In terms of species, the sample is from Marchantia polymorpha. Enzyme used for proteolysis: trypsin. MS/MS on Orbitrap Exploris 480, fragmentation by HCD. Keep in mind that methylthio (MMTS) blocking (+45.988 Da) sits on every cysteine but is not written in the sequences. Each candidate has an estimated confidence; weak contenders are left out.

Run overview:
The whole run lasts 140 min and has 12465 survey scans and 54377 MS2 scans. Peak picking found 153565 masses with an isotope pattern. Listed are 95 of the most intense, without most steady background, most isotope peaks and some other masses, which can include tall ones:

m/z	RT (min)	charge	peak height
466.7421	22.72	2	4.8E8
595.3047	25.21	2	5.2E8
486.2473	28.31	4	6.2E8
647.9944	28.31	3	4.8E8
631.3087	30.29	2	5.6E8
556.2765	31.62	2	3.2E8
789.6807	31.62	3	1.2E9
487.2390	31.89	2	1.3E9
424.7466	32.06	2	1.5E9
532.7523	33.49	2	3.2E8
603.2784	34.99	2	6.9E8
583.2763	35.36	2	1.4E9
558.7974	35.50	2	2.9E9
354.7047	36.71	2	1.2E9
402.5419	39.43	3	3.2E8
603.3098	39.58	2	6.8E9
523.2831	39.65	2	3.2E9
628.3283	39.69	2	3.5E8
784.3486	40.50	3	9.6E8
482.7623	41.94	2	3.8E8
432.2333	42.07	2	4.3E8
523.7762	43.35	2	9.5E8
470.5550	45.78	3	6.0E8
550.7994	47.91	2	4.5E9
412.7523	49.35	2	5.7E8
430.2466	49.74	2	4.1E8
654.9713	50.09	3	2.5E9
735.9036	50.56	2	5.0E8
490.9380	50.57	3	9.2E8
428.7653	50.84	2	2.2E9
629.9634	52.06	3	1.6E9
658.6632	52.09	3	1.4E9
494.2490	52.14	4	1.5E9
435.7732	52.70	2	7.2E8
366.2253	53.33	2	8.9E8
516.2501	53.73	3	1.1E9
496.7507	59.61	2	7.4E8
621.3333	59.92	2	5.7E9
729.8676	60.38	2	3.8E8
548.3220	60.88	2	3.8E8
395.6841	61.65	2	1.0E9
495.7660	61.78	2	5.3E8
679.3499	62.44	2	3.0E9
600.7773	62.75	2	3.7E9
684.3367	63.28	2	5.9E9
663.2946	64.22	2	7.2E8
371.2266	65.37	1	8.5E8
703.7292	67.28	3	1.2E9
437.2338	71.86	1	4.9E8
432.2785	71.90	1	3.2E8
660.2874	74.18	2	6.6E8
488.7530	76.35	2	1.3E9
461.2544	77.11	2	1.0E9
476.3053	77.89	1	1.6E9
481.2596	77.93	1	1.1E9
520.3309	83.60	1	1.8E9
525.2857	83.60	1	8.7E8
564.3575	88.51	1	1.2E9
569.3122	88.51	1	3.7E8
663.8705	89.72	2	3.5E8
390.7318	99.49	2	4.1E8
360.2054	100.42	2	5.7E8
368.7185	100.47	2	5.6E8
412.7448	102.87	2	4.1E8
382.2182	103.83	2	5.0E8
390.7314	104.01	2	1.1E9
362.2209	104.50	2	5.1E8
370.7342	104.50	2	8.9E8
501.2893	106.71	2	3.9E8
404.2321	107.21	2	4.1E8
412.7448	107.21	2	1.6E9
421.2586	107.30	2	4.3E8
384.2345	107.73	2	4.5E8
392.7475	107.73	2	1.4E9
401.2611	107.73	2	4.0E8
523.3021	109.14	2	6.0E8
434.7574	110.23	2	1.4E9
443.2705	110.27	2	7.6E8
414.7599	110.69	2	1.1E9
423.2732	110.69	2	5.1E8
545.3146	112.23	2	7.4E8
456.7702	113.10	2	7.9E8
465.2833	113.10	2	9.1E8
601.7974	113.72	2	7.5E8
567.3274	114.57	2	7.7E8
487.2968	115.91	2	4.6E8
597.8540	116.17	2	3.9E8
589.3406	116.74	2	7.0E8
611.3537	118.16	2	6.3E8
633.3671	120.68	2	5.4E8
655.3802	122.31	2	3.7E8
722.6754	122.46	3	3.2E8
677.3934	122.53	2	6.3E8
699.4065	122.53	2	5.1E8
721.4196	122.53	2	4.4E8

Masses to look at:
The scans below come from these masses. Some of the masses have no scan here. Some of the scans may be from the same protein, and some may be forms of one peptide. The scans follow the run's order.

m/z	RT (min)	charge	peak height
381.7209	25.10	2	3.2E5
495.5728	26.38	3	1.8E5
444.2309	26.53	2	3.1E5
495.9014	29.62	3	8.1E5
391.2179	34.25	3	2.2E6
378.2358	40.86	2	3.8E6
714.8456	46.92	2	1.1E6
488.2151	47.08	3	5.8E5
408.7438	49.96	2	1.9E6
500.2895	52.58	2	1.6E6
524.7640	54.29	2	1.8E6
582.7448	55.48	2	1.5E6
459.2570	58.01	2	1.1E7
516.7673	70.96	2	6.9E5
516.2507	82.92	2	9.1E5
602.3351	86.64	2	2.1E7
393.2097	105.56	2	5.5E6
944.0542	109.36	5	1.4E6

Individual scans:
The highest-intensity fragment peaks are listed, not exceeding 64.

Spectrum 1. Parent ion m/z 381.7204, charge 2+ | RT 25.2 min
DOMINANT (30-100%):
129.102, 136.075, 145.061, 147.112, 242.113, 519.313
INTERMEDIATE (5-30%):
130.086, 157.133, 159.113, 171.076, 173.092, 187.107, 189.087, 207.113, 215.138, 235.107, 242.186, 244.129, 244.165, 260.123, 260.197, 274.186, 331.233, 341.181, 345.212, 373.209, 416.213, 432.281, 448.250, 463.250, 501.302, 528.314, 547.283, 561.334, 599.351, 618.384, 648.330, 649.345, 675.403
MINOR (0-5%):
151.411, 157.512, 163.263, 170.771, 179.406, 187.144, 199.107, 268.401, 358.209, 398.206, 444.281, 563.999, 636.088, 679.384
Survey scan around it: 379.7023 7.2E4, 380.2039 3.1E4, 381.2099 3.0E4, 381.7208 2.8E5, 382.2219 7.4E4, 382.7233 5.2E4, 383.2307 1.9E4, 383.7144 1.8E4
Proposed sequence: SGVSTAIK
How sure: 0.99
From: Protein kinase domain-containing protein (AXG93_2865s1050, A0A176W6P8)
Labelled peaks: 129.102 -> y1-H2O | 130.086 -> y1-NH3 | 145.061 -> b2 | 147.112 -> y1 | 159.113 -> int. VS-CO | 171.076 -> int. ST-H2O | 173.092 -> int. TA | 187.107 -> int. VS | 189.087 -> int. ST | 242.113 -> int. STA-H2O | 242.186 -> y2-H2O | 244.129 -> b3 | 260.123 -> int. STA | 260.197 -> y2 | 331.233 -> y3 | 373.209 -> parent-NH3(2+) | 432.281 -> y4 | 501.302 -> y5-H2O | 519.313 -> y5 | 618.384 -> y6 | 675.403 -> y7

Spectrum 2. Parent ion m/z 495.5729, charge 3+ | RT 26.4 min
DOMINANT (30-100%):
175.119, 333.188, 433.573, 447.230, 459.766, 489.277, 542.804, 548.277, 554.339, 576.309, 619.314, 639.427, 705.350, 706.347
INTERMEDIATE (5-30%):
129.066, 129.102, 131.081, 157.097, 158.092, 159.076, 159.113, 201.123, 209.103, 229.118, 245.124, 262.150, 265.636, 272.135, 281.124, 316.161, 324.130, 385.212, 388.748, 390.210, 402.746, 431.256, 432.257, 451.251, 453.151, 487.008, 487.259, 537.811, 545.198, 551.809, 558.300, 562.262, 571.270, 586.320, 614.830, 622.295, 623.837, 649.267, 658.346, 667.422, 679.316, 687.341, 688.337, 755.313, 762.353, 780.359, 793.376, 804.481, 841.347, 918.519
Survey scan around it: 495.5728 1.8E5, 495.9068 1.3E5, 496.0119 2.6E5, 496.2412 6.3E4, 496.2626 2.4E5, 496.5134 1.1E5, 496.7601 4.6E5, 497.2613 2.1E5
Proposed sequence: LDAHANGTESGVASR
How sure: 0.99
From: Phospholipase A1 (AXG93_223s1230, A0A176W5H7)
Labelled peaks: 158.092 -> y1-NH3 | 175.119 -> y1 | 201.123 -> a2 | 229.118 -> b2 | 245.124 -> y2-NH3 | 262.150 -> y2 | 316.161 -> y3-NH3 | 324.130 -> int. DAH | 333.188 -> y3 | 432.257 -> y4 | 489.277 -> y5 | 558.300 -> y6-H2O | 576.309 -> y6 | 622.295 -> b6 | 679.316 -> b7 | 687.341 -> y7-H2O | 705.350 -> y7 | 762.353 -> b8-H2O | 780.359 -> b8

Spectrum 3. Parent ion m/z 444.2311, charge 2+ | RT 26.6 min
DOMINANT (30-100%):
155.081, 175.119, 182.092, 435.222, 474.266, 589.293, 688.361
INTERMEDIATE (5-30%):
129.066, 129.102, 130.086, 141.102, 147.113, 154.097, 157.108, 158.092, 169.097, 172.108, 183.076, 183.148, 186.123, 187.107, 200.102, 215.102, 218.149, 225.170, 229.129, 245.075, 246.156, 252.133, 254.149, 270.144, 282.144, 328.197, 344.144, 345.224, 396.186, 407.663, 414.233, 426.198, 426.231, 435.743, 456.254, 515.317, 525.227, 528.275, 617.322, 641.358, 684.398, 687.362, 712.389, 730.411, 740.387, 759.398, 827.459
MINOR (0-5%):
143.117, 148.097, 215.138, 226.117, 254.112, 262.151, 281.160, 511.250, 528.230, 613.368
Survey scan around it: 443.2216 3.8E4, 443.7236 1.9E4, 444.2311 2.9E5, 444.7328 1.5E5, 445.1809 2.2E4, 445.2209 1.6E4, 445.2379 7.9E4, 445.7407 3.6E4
Proposed sequence: QAVDEVAR
How sure: 0.99
From: Phospholipase A1 (AXG93_223s1230, A0A176W5H7)
Labelled peaks: 157.108 -> y1-H2O | 158.092 -> y1-NH3 | 172.108 -> a2 | 175.119 -> y1 | 182.092 -> b2-H2O | 183.076 -> b2-NH3 | 187.107 -> int. VD-CO | 200.102 -> b2 | 215.102 -> int. VD | 229.129 -> y2-NH3 | 245.075 -> int. DE | 246.156 -> y2 | 281.160 -> b3-H2O | 282.144 -> b3-NH3 | 328.197 -> y3-NH3 | 344.144 -> int. VDE | 345.224 -> y3 | 396.186 -> b4-H2O | 435.222 -> parent-H2O(2+) | 456.254 -> y4-H2O | 474.266 -> y4 | 525.227 -> b5-H2O | 589.293 -> y5 | 688.361 -> y6 | 759.398 -> y7

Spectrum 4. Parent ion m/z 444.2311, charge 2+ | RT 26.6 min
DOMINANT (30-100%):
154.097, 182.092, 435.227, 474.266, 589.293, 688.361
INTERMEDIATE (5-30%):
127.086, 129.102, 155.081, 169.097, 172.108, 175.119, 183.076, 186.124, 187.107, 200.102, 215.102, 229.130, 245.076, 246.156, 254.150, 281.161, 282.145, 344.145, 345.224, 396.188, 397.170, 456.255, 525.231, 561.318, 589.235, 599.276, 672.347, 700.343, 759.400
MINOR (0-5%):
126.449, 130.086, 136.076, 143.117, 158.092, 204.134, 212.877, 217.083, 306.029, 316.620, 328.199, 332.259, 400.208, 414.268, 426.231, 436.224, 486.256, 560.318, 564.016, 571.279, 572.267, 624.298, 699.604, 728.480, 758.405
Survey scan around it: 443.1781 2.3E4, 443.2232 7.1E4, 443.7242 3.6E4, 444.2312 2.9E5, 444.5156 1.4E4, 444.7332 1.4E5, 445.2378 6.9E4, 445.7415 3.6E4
The same precursor as scan 3 and at about the same time. Recurring here: scan 3's b2, y1, y2, y3, y4, y5, y6 and y7.
Proposed sequence: QAVDEVAR
How sure: 0.99
From: Phospholipase A1 (AXG93_223s1230, A0A176W5H7)
Labelled peaks: 158.092 -> y1-NH3 | 172.108 -> a2 | 175.119 -> y1 | 182.092 -> b2-H2O | 183.076 -> b2-NH3 | 187.107 -> int. VD-CO | 200.102 -> b2 | 215.102 -> int. VD | 217.083 -> int. DE-CO | 229.130 -> y2-NH3 | 245.076 -> int. DE | 246.156 -> y2 | 281.161 -> b3-H2O | 282.145 -> b3-NH3 | 328.199 -> y3-NH3 | 344.145 -> int. VDE | 345.224 -> y3 | 396.188 -> b4-H2O | 397.170 -> b4-NH3 | 435.227 -> parent-H2O(2+) | 456.255 -> y4-H2O | 474.266 -> y4 | 525.231 -> b5-H2O | 571.279 -> y5-H2O | 572.267 -> y5-NH3 | 589.293 -> y5 | 624.298 -> b6-H2O | 688.361 -> y6 | 759.400 -> y7

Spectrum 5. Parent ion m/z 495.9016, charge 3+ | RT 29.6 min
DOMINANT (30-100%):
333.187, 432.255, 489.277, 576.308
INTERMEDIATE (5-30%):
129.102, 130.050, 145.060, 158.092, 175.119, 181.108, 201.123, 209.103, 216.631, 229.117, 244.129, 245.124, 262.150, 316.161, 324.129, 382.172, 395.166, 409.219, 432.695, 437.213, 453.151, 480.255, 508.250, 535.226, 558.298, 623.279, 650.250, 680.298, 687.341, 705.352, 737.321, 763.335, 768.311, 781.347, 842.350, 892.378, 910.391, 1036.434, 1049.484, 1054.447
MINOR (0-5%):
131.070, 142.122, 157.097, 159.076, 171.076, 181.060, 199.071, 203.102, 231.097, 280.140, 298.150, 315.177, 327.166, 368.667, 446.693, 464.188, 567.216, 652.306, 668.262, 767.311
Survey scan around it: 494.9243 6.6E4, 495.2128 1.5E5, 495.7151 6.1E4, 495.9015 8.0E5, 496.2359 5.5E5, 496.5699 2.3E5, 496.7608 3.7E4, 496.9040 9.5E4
Relative to scan 2, this peptide measures about 0.99 Da heavier. Recurring here: that scan's b2, y1, y2, y3, y4, y5, y6 and y7. Shifted by that mass: scan 2's b6 to 623.279, b7 to 680.298, b8 to 781.347.
Proposed sequence: LDAHAN[+0.9840]GTESGVASR
How sure: 0.99
From: Phospholipase A1 (AXG93_223s1230, A0A176W5H7)
Labelled peaks: 129.102 -> int. GV-CO | 145.060 -> int. SG | 157.097 -> int. GV | 158.092 -> y1-NH3 | 159.076 -> int. GT | 175.119 -> y1 | 181.108 -> int. AH-CO | 201.123 -> a2 | 203.102 -> int. TE-CO | 209.103 -> int. AH | 216.631 -> y4(2+) | 229.117 -> b2 | 231.097 -> int. TE | 244.129 -> int. SGV | 245.124 -> y2-NH3 | 262.150 -> y2 | 280.140 -> int. AHA | 315.177 -> y3-H2O | 316.161 -> y3-NH3 | 324.129 -> int. DAH | 333.187 -> y3 | 382.172 -> b8-H2O(2+) | 395.166 -> int. DAHA | 409.219 -> a4 | 432.255 -> y4 | 437.213 -> b4 | 446.693 -> b9-H2O(2+) | 480.255 -> a5 | 489.277 -> y5 | 508.250 -> b5 | 558.298 -> y6-H2O | 576.308 -> y6 | 623.279 -> b6 | 652.306 -> a7 | 680.298 -> b7 | 687.341 -> y7-H2O | 705.352 -> y7 | 763.335 -> b8-H2O | 781.347 -> b8 | 892.378 -> b9-H2O | 910.391 -> b9 | 1036.434 -> b11-H2O | 1049.484 -> y11 | 1054.447 -> b11

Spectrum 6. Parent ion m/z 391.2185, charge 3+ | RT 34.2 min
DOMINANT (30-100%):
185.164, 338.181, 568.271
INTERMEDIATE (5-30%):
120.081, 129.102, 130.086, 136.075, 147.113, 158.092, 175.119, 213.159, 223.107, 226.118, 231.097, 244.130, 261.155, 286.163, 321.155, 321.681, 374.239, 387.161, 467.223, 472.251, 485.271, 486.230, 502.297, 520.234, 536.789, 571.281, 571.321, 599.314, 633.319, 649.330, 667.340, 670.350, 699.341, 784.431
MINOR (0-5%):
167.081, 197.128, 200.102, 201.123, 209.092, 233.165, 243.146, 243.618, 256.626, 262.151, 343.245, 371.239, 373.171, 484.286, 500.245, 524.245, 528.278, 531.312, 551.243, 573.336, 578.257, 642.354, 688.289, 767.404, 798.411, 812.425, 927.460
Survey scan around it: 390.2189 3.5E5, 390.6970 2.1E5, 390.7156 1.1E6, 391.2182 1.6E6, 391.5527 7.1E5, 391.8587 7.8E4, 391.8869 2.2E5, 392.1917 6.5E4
Proposed sequence: VDRDLAQINK
How sure: 0.99
From: Phospholipase A1 (AXG93_223s1230, A0A176W5H7)
Labelled peaks: 129.102 -> y1-H2O | 130.086 -> y1-NH3 | 147.113 -> y1 | 243.146 -> y2-H2O | 243.618 -> b4(2+) | 244.130 -> y2-NH3 | 261.155 -> y2 | 374.239 -> y3 | 387.161 -> int. DRD | 484.286 -> y4-H2O | 485.271 -> y4-NH3 | 486.230 -> b4 | 500.245 -> int. DRDL | 502.297 -> y4 | 528.278 -> y9-NH3(2+) | 536.789 -> y9(2+) | 571.321 -> a5 | 573.336 -> y5 | 599.314 -> b5 | 642.354 -> a6 | 670.350 -> b6 | 798.411 -> b7

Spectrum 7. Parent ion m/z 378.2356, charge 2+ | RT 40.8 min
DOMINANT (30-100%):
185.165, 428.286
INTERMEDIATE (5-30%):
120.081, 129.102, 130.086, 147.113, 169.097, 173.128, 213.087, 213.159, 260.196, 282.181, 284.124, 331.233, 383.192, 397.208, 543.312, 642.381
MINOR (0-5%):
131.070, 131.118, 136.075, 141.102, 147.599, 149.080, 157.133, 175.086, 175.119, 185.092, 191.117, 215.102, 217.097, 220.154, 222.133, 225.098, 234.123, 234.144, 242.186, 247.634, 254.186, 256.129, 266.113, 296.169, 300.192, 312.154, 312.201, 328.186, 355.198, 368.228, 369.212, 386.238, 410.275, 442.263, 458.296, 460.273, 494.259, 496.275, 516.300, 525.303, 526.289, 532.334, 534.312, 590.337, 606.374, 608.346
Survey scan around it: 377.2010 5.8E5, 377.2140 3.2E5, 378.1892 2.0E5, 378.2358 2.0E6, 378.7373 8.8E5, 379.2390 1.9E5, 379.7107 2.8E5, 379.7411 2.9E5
Proposed sequence: IVDPALK
How sure: 0.99
From: Protein kinase domain-containing protein (AXG93_2865s1050, A0A176W6P8)
Labelled peaks: 129.102 -> y1-H2O | 130.086 -> y1-NH3 | 141.102 -> int. PA-CO | 147.113 -> y1 | 169.097 -> int. PA | 185.092 -> int. DP-CO | 185.165 -> a2 | 213.087 -> int. DP | 213.159 -> b2 | 215.102 -> int. VD | 242.186 -> y2-H2O | 260.196 -> y2 | 282.181 -> int. PAL | 284.124 -> int. DPA | 300.192 -> a3 | 312.154 -> int. VDP | 328.186 -> b3 | 331.233 -> y3 | 383.192 -> int. VDPA | 397.208 -> int. DPAL | 410.275 -> y4-H2O | 428.286 -> y4 | 496.275 -> b5 | 525.303 -> y5-H2O | 526.289 -> y5-NH3 | 543.312 -> y5 | 642.381 -> y6

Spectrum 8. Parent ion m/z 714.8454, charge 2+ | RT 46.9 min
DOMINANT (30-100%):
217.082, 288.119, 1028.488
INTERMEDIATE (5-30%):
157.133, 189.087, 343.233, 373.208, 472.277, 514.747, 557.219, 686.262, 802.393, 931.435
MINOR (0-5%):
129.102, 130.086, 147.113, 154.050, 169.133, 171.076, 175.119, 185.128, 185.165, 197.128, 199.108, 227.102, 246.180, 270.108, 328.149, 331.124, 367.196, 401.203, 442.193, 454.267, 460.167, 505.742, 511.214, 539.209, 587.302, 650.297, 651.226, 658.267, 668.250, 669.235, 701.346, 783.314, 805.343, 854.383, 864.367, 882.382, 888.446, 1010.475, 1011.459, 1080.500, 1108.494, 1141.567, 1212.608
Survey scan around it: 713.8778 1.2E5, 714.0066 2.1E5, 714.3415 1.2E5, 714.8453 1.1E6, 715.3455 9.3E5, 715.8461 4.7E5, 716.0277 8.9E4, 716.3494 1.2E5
Proposed sequence: SEAIPETNDEPVK
How sure: 0.99
From: Protein disulfide-isomerase (Mp_3g15650, A0AAF6B162)
Labelled peaks: 129.102 -> y1-H2O | 130.086 -> y1-NH3 | 147.113 -> y1 | 157.133 -> int. AI-CO | 169.133 -> int. PV-CO | 185.128 -> int. AI | 189.087 -> a2 | 197.128 -> int. PV | 199.108 -> int. PE-CO | 217.082 -> b2 | 227.102 -> int. PE | 246.180 -> y2 | 270.108 -> b3-H2O | 288.119 -> b3 | 328.149 -> int. PET | 331.124 -> int. TND | 343.233 -> y3 | 373.208 -> a4 | 401.203 -> b4 | 442.193 -> int. PETN | 454.267 -> y4-H2O | 460.167 -> int. ETND | 472.277 -> y4 | 505.742 -> y9-H2O(2+) | 514.747 -> y9(2+) | 557.219 -> int. PETND | 587.302 -> y5 | 686.262 -> int. PETNDE | 701.346 -> y6 | 802.393 -> y7 | 931.435 -> y8 | 1010.475 -> y9-H2O | 1011.459 -> y9-NH3 | 1028.488 -> y9 | 1141.567 -> y10 | 1212.608 -> y11

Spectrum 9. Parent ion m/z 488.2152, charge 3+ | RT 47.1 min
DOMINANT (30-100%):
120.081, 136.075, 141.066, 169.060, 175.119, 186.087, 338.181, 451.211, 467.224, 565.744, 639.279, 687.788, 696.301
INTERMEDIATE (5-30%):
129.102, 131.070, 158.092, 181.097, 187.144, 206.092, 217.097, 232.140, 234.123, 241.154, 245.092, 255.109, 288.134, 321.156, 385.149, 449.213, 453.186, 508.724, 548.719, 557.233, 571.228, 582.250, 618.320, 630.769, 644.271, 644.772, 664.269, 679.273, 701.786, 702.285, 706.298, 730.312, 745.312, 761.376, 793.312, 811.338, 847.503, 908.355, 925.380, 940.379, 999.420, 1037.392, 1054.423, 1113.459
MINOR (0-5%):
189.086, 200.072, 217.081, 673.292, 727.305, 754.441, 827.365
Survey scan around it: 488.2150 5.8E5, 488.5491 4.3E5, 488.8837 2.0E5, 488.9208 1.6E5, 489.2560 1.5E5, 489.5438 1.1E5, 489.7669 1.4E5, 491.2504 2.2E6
Proposed sequence: ANFNDRYDEYR
How sure: 0.99
From: 60S ribosomal protein L7a (AXG93_4102s1060, A0A176VW41)
Labelled peaks: 120.081 -> imm F | 136.075 -> imm Y | 158.092 -> a2 | 169.060 -> b2-NH3 | 175.119 -> y1 | 186.087 -> b2 | 321.156 -> y2-NH3 | 338.181 -> y2 | 449.213 -> y3-H2O | 451.211 -> y6(2+) | 467.224 -> y3 | 508.724 -> y7(2+) | 557.233 -> y8-NH3(2+) | 565.744 -> y8(2+) | 582.250 -> y4 | 630.769 -> y9-NH3(2+) | 639.279 -> y9(2+) | 687.788 -> y10-NH3(2+) | 696.301 -> y10(2+) | 727.305 -> y5-H2O | 745.312 -> y5 | 999.420 -> y7-NH3 | 1113.459 -> y8-NH3

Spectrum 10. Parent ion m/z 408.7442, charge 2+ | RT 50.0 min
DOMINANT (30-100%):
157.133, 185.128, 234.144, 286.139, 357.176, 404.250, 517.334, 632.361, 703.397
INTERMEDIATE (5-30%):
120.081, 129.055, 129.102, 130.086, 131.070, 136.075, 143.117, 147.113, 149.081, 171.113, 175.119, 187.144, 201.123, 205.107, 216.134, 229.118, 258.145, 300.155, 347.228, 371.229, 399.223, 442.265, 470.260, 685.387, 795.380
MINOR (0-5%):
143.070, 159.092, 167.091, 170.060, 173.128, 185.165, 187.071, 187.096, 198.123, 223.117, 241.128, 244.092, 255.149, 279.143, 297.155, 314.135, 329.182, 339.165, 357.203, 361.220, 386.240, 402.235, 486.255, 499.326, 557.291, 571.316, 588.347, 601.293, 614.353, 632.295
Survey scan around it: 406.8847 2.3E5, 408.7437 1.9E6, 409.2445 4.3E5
Proposed sequence: IADLGISK
How sure: 0.99
From: a variant or close relative of Protein kinase domain-containing protein (AXG93_2865s1050, A0A176W6P8)
Labelled peaks: 129.102 -> y1-H2O | 130.086 -> y1-NH3 | 143.117 -> int. LG-CO | 147.113 -> y1 | 157.133 -> a2 | 171.113 -> int. LG | 173.128 -> int. IS-CO | 185.128 -> b2 | 187.071 -> int. AD | 201.123 -> int. IS | 216.134 -> y2-H2O | 229.118 -> int. DL | 234.144 -> y2 | 258.145 -> int. GIS | 286.139 -> int. DLG | 300.155 -> b3 | 347.228 -> y3 | 357.176 -> int. ADLG | 371.229 -> int. LGIS | 386.240 -> y4-H2O | 399.223 -> int. DLGI | 404.250 -> y4 | 442.265 -> a5 | 470.260 -> b5 | 499.326 -> y5-H2O | 517.334 -> y5 | 614.353 -> y6-H2O | 632.361 -> y6 | 685.387 -> y7-H2O | 703.397 -> y7

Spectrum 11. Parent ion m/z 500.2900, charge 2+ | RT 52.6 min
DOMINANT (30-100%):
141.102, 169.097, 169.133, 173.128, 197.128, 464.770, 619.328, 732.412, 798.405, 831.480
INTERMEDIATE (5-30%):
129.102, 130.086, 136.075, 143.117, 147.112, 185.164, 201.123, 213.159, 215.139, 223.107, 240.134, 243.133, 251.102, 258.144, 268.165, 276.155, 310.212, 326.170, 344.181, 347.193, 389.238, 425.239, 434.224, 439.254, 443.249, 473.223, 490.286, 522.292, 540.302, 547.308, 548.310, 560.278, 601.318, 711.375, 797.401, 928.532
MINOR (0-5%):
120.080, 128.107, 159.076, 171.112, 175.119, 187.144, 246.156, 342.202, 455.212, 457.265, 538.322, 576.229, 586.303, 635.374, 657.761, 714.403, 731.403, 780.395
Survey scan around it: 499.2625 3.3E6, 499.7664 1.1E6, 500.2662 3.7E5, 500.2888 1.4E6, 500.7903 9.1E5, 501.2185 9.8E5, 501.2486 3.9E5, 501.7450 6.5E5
Proposed sequence: APVIETIEK
How sure: 0.99
From: Protein disulfide-isomerase (Mp_3g15650, A0AAF6B162)
Labelled peaks: 129.102 -> y1-H2O | 130.086 -> y1-NH3 | 141.102 -> a2 | 147.112 -> y1 | 169.097 -> b2 | 169.133 -> int. PV-CO | 185.164 -> int. VI-CO | 187.144 -> int. TI-CO | 197.128 -> int. PV | 213.159 -> int. VI | 215.139 -> int. TI | 243.133 -> int. IE | 258.144 -> y2-H2O | 268.165 -> b3 | 276.155 -> y2 | 310.212 -> int. PVI | 326.170 -> int. IET-H2O | 342.202 -> int. VIE | 344.181 -> int. IET | 389.238 -> y3 | 439.254 -> int. PVIE | 443.249 -> int. VIET | 457.265 -> int. IETI | 464.770 -> y8(2+) | 473.223 -> int. ETIE | 490.286 -> y4 | 540.302 -> int. PVIET | 601.318 -> y5-H2O | 619.328 -> y5 | 714.403 -> y6-H2O | 732.412 -> y6 | 831.480 -> y7 | 928.532 -> y8

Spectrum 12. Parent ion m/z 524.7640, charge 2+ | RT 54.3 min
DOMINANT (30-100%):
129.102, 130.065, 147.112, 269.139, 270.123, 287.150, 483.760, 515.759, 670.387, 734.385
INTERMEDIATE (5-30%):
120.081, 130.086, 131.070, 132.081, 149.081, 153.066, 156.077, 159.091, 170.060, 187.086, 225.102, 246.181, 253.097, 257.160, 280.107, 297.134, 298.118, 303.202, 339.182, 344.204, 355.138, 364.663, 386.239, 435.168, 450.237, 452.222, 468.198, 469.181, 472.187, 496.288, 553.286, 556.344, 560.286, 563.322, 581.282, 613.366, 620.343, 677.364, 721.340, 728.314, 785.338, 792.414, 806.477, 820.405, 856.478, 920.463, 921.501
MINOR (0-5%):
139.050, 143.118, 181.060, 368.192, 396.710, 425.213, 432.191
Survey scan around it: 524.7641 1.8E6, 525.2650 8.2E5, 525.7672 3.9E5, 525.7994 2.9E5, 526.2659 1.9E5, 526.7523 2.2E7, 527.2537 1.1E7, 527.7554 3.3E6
Proposed sequence: QWGGGIM[+15.9949]GVK
How sure: 0.99
From: 60S ribosomal protein L7a (AXG93_4102s1060, A0A176VW41)
Labelled peaks: 129.102 -> y1-H2O | 130.086 -> y1-NH3 | 147.112 -> y1 | 159.091 -> imm W | 246.181 -> y2 | 287.150 -> a2 | 297.134 -> b2-H2O | 298.118 -> b2-NH3 | 303.202 -> y3 | 339.182 -> y7(2+) | 355.138 -> b3-NH3 | 386.239 -> y4-CH4SO | 450.237 -> y4 | 452.222 -> y9-NH3(2+) | 468.198 -> b5-H2O | 469.181 -> b5-NH3 | 515.759 -> parent-H2O(2+) | 556.344 -> y6-CH4SO | 563.322 -> y5 | 581.282 -> b6-H2O | 613.366 -> y7-CH4SO | 620.343 -> y6 | 670.387 -> y8-CH4SO | 677.364 -> y7 | 728.314 -> b7-H2O | 734.385 -> y8 | 785.338 -> b8-H2O | 920.463 -> y9

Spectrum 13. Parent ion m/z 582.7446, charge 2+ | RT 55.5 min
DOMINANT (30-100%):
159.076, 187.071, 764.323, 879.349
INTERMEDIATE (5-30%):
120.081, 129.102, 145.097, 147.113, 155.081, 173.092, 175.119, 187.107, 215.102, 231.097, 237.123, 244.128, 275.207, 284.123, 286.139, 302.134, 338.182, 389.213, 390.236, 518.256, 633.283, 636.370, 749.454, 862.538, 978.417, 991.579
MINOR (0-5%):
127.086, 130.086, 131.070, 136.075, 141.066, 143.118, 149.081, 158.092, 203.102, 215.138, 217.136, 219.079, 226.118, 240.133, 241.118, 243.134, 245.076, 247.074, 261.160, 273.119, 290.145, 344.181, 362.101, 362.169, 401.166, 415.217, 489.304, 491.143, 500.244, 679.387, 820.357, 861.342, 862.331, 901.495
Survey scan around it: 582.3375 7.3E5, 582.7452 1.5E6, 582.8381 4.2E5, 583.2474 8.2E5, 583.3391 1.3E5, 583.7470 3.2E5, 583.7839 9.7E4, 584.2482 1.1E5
Proposed sequence: DAVDMDEVDR
How sure: 0.99
From: Protein kinase domain-containing protein (AXG93_2865s1050, A0A176W6P8)
Labelled peaks: 158.092 -> y1-NH3 | 159.076 -> a2 | 175.119 -> y1 | 187.071 -> b2 | 187.107 -> int. VD-CO | 215.102 -> int. VD | 219.079 -> int. DM-CO | 245.076 -> int. DE | 247.074 -> int. DM | 273.119 -> y2-NH3 | 286.139 -> b3 | 290.145 -> y2 | 362.101 -> int. DMD | 389.213 -> y3 | 401.166 -> b4 | 491.143 -> int. DMDE | 500.244 -> y4-H2O | 518.256 -> y4 | 633.283 -> y5 | 764.323 -> y6 | 861.342 -> y7-H2O | 862.331 -> y7-NH3 | 879.349 -> y7 | 978.417 -> y8
Probable second peptide in the scan: ATELIFVDKK, 2+, precursor 582.34. Ions: 147.113 -> y1 | 173.092 -> b2 | 275.207 -> y2 | 302.134 -> b3 | 390.236 -> y3 | 415.217 -> b4 | 489.304 -> y4 | 636.370 -> y5 | 749.454 -> y6 | 862.538 -> y7 | 991.579 -> y8

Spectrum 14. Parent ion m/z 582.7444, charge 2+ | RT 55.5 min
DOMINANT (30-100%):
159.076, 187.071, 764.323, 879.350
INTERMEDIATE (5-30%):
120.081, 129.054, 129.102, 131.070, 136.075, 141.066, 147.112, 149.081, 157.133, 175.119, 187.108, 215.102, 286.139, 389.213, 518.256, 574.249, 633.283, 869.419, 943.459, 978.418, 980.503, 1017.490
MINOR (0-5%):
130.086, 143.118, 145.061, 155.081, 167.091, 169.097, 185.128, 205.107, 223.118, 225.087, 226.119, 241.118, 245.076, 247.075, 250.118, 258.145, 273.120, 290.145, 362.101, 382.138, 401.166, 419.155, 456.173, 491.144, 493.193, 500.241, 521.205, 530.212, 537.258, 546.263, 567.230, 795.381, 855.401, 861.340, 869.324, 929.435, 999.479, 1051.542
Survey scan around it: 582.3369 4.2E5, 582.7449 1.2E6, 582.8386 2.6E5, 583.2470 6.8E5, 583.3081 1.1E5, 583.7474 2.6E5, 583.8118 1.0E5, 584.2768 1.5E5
Same precursor as scan 13 and at about the same time. The peaks in common include that scan's y1, y2, y3, y4, y5, y6, y7 and y8.
Proposed sequence: DAVDMDEVDR
How sure: 0.99
From: Protein kinase domain-containing protein (AXG93_2865s1050, A0A176W6P8)
Labelled peaks: 159.076 -> a2 | 175.119 -> y1 | 187.071 -> b2 | 187.108 -> int. VD-CO | 215.102 -> int. VD | 245.076 -> int. DE | 247.075 -> int. DM | 258.145 -> a3 | 273.120 -> y2-NH3 | 286.139 -> b3 | 290.145 -> y2 | 362.101 -> int. DMD | 389.213 -> y3 | 401.166 -> b4 | 491.144 -> int. DMDE | 500.241 -> y4-H2O | 518.256 -> y4 | 633.283 -> y5 | 764.323 -> y6 | 861.340 -> y7-H2O | 879.350 -> y7 | 978.418 -> y8

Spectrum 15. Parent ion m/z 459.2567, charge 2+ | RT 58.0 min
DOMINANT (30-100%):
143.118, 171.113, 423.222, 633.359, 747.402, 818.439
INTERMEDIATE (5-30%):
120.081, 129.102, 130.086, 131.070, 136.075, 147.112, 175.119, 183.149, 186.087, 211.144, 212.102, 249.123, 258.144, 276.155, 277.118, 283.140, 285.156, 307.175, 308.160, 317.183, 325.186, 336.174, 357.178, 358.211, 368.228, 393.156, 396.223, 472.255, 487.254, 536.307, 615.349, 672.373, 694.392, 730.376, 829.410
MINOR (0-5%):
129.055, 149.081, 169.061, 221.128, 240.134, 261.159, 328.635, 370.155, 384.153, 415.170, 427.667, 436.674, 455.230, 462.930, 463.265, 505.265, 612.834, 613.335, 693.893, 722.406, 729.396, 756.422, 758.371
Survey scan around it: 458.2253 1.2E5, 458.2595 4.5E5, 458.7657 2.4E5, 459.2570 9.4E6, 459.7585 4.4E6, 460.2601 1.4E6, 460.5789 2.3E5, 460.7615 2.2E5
Proposed sequence: VANPLFEK
How sure: 0.99
From: 60S ribosomal protein L7a (AXG93_4102s1060, A0A176VW41)
Labelled peaks: 120.081 -> imm F | 129.102 -> y1-H2O | 130.086 -> y1-NH3 | 143.118 -> a2 | 147.112 -> y1 | 171.113 -> b2 | 183.149 -> int. PL-CO | 186.087 -> int. AN | 211.144 -> int. PL | 212.102 -> int. NP | 249.123 -> int. FE-CO | 258.144 -> y2-H2O | 261.159 -> int. LF | 276.155 -> y2 | 277.118 -> int. FE | 283.140 -> int. ANP | 285.156 -> b3 | 317.183 -> y5(2+) | 325.186 -> int. NPL | 358.211 -> int. PLF | 396.223 -> int. ANPL | 423.222 -> y3 | 472.255 -> int. NPLF | 487.254 -> int. PLFE | 536.307 -> y4 | 615.349 -> y5-H2O | 633.359 -> y5 | 729.396 -> y6-H2O | 730.376 -> y6-NH3 | 747.402 -> y6 | 818.439 -> y7

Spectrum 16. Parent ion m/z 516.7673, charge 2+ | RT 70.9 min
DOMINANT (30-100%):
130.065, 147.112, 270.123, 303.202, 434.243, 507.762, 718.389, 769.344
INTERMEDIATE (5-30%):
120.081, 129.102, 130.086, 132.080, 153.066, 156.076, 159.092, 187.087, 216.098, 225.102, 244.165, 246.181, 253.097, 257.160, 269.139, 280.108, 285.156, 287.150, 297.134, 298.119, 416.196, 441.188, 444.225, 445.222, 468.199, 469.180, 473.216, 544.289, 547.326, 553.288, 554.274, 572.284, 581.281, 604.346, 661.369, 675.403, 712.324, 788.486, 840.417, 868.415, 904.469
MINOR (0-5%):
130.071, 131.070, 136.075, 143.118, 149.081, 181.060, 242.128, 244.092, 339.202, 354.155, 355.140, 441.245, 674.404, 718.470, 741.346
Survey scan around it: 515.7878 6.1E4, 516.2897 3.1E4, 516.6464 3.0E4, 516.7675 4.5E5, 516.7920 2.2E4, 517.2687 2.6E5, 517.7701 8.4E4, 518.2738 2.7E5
Compared with scan 12, the neutral mass is about 15.99 Da lighter. Recurring here: that scan's y1, y2 and y3. Moved by the same mass: scan 12's y4 to 434.243, y5 to 547.326, y6 to 604.346, y7 to 661.369, y8 to 718.389.
Proposed sequence: QWGGGIMGVK
How sure: 0.99
From: 60S ribosomal protein L7a (AXG93_4102s1060, A0A176VW41)
Labelled peaks: 129.102 -> y1-H2O | 130.086 -> y1-NH3 | 147.112 -> y1 | 159.092 -> imm W | 246.181 -> y2 | 285.156 -> int. GGGI | 287.150 -> a2 | 297.134 -> b2-H2O | 298.119 -> b2-NH3 | 303.202 -> y3 | 354.155 -> b3-H2O | 355.140 -> b3-NH3 | 434.243 -> y4 | 444.225 -> y9-NH3(2+) | 468.199 -> b5-H2O | 469.180 -> b5-NH3 | 507.762 -> parent-H2O(2+) | 547.326 -> y5 | 581.281 -> b6-H2O | 604.346 -> y6 | 661.369 -> y7 | 712.324 -> b7-H2O | 718.389 -> y8 | 769.344 -> b8-H2O | 868.415 -> b9-H2O | 904.469 -> y9

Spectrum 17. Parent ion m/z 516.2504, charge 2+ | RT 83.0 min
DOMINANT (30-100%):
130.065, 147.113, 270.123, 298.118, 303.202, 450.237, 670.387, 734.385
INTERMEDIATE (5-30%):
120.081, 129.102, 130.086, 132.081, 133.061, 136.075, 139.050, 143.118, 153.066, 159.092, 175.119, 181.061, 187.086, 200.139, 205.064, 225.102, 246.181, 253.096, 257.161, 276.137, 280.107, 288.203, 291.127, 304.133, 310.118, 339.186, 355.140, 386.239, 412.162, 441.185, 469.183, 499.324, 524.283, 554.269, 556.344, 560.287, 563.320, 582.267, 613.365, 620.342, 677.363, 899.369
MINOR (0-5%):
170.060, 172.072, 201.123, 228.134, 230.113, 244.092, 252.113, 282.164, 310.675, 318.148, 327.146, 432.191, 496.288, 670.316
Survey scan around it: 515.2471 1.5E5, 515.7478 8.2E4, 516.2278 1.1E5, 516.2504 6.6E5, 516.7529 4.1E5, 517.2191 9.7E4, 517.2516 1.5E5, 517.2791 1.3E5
Relative to scan 12, this peptide measures about 17.03 Da lighter. Shared peaks include scan 12's y2, y3, y4, y5, y6, y7, y7(2+) and y8.
Proposed sequence: [-17.0265]-QWGGGIM[+15.9949]GVK
How sure: 0.99
From: 60S ribosomal protein L7a (AXG93_4102s1060, A0A176VW41)
Labelled peaks: 129.102 -> y1-H2O | 130.086 -> y1-NH3 | 147.113 -> y1 | 159.092 -> imm W | 172.072 -> int. GGG | 205.064 -> int. M[+15.9949]G | 228.134 -> int. GGI | 246.181 -> y2 | 270.123 -> a2 | 280.107 -> b2-H2O | 282.164 -> y5(2+) | 298.118 -> b2 | 303.202 -> y3 | 304.133 -> int. M[+15.9949]GV | 310.675 -> y6(2+) | 318.148 -> int. GIM[+15.9949] | 327.146 -> a3 | 339.186 -> y7(2+) | 355.140 -> b3 | 386.239 -> y4-CH4SO | 412.162 -> b4 | 441.185 -> a5 | 450.237 -> y4 | 469.183 -> b5 | 499.324 -> y5-CH4SO | 554.269 -> a6 | 556.344 -> y6-CH4SO | 563.320 -> y5 | 582.267 -> b6 | 613.365 -> y7-CH4SO | 620.342 -> y6 | 670.387 -> y8-CH4SO | 677.363 -> y7 | 734.385 -> y8

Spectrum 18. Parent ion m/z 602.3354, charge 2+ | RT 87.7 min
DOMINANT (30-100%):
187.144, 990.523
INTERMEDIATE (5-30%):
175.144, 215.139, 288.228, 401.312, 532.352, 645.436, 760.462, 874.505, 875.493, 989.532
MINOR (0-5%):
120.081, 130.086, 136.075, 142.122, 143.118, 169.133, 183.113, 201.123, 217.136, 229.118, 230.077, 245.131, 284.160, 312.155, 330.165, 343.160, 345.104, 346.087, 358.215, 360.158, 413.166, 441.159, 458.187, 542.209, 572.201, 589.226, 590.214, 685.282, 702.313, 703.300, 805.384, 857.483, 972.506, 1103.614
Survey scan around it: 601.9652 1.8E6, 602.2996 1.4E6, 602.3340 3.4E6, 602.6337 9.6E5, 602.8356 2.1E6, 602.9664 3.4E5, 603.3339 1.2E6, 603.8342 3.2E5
Proposed sequence: no confident match

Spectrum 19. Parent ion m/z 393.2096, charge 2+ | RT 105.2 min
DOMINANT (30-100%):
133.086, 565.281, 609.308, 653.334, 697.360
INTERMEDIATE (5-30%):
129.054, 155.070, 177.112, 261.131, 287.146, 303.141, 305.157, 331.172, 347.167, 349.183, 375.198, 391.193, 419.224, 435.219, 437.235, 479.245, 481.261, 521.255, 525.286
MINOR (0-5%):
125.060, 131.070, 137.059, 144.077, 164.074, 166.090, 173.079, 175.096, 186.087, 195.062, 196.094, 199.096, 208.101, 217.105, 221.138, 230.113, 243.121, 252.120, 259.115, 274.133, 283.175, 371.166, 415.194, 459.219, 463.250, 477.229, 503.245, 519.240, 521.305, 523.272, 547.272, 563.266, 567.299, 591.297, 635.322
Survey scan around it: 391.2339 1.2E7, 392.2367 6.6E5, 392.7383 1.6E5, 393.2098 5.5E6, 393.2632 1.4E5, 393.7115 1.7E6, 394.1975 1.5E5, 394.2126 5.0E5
Proposed sequence: unidentified

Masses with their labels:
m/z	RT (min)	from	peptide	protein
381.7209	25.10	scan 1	SGVSTAIK	Protein kinase domain-containing protein (A0A176W6P8)
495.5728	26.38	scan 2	LDAHANGTESGVASR	Phospholipase A1 (A0A176W5H7)
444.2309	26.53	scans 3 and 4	QAVDEVAR	Phospholipase A1 (A0A176W5H7)
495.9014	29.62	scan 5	LDAHAN[+0.9840]GTESGVASR	Phospholipase A1 (A0A176W5H7)
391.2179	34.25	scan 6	VDRDLAQINK	Phospholipase A1 (A0A176W5H7)
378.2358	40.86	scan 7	IVDPALK	Protein kinase domain-containing protein (A0A176W6P8)
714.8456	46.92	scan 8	SEAIPETNDEPVK	Protein disulfide-isomerase (A0AAF6B162)
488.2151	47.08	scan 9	ANFNDRYDEYR	60S ribosomal protein L7a (A0A176VW41)
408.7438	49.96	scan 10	IADLGISK	a variant or close relative of Protein kinase domain-containing protein (A0A176W6P8)
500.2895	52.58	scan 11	APVIETIEK	Protein disulfide-isomerase (A0AAF6B162)
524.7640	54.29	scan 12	QWGGGIM[+15.9949]GVK	60S ribosomal protein L7a (A0A176VW41)
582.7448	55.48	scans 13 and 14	DAVDMDEVDR	Protein kinase domain-containing protein (A0A176W6P8)
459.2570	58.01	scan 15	VANPLFEK	60S ribosomal protein L7a (A0A176VW41)
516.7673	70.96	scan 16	QWGGGIMGVK	60S ribosomal protein L7a (A0A176VW41)
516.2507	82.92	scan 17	[-17.0265]-QWGGGIM[+15.9949]GVK	60S ribosomal protein L7a (A0A176VW41)
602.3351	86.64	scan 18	no label	-
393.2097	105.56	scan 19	no label	-
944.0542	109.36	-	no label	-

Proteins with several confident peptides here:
- Scans 1, 7, 10, 13 and 14: 4 peptides of Protein kinase domain-containing protein (AXG93_2865s1050, A0A176W6P8) or of its close relatives.
- Scans 2, 3, 4, 5 and 6: 3 peptides of Phospholipase A1 (AXG93_223s1230, A0A176W5H7). These scans cover residues 149-163, 344-351 and 554-563 of its 612 residues.
- Scans 8 and 11: 2 peptides of Protein disulfide-isomerase (Mp_3g15650, A0AAF6B162). These scans cover residues 377-389 and 511-519 of its 528 residues.
- Scans 9, 12, 15, 16 and 17: 3 peptides of 60S ribosomal protein L7a (AXG93_4102s1060, A0A176VW41). These scans cover residues 25-32, 214-224 and 226-235 of its 256 residues.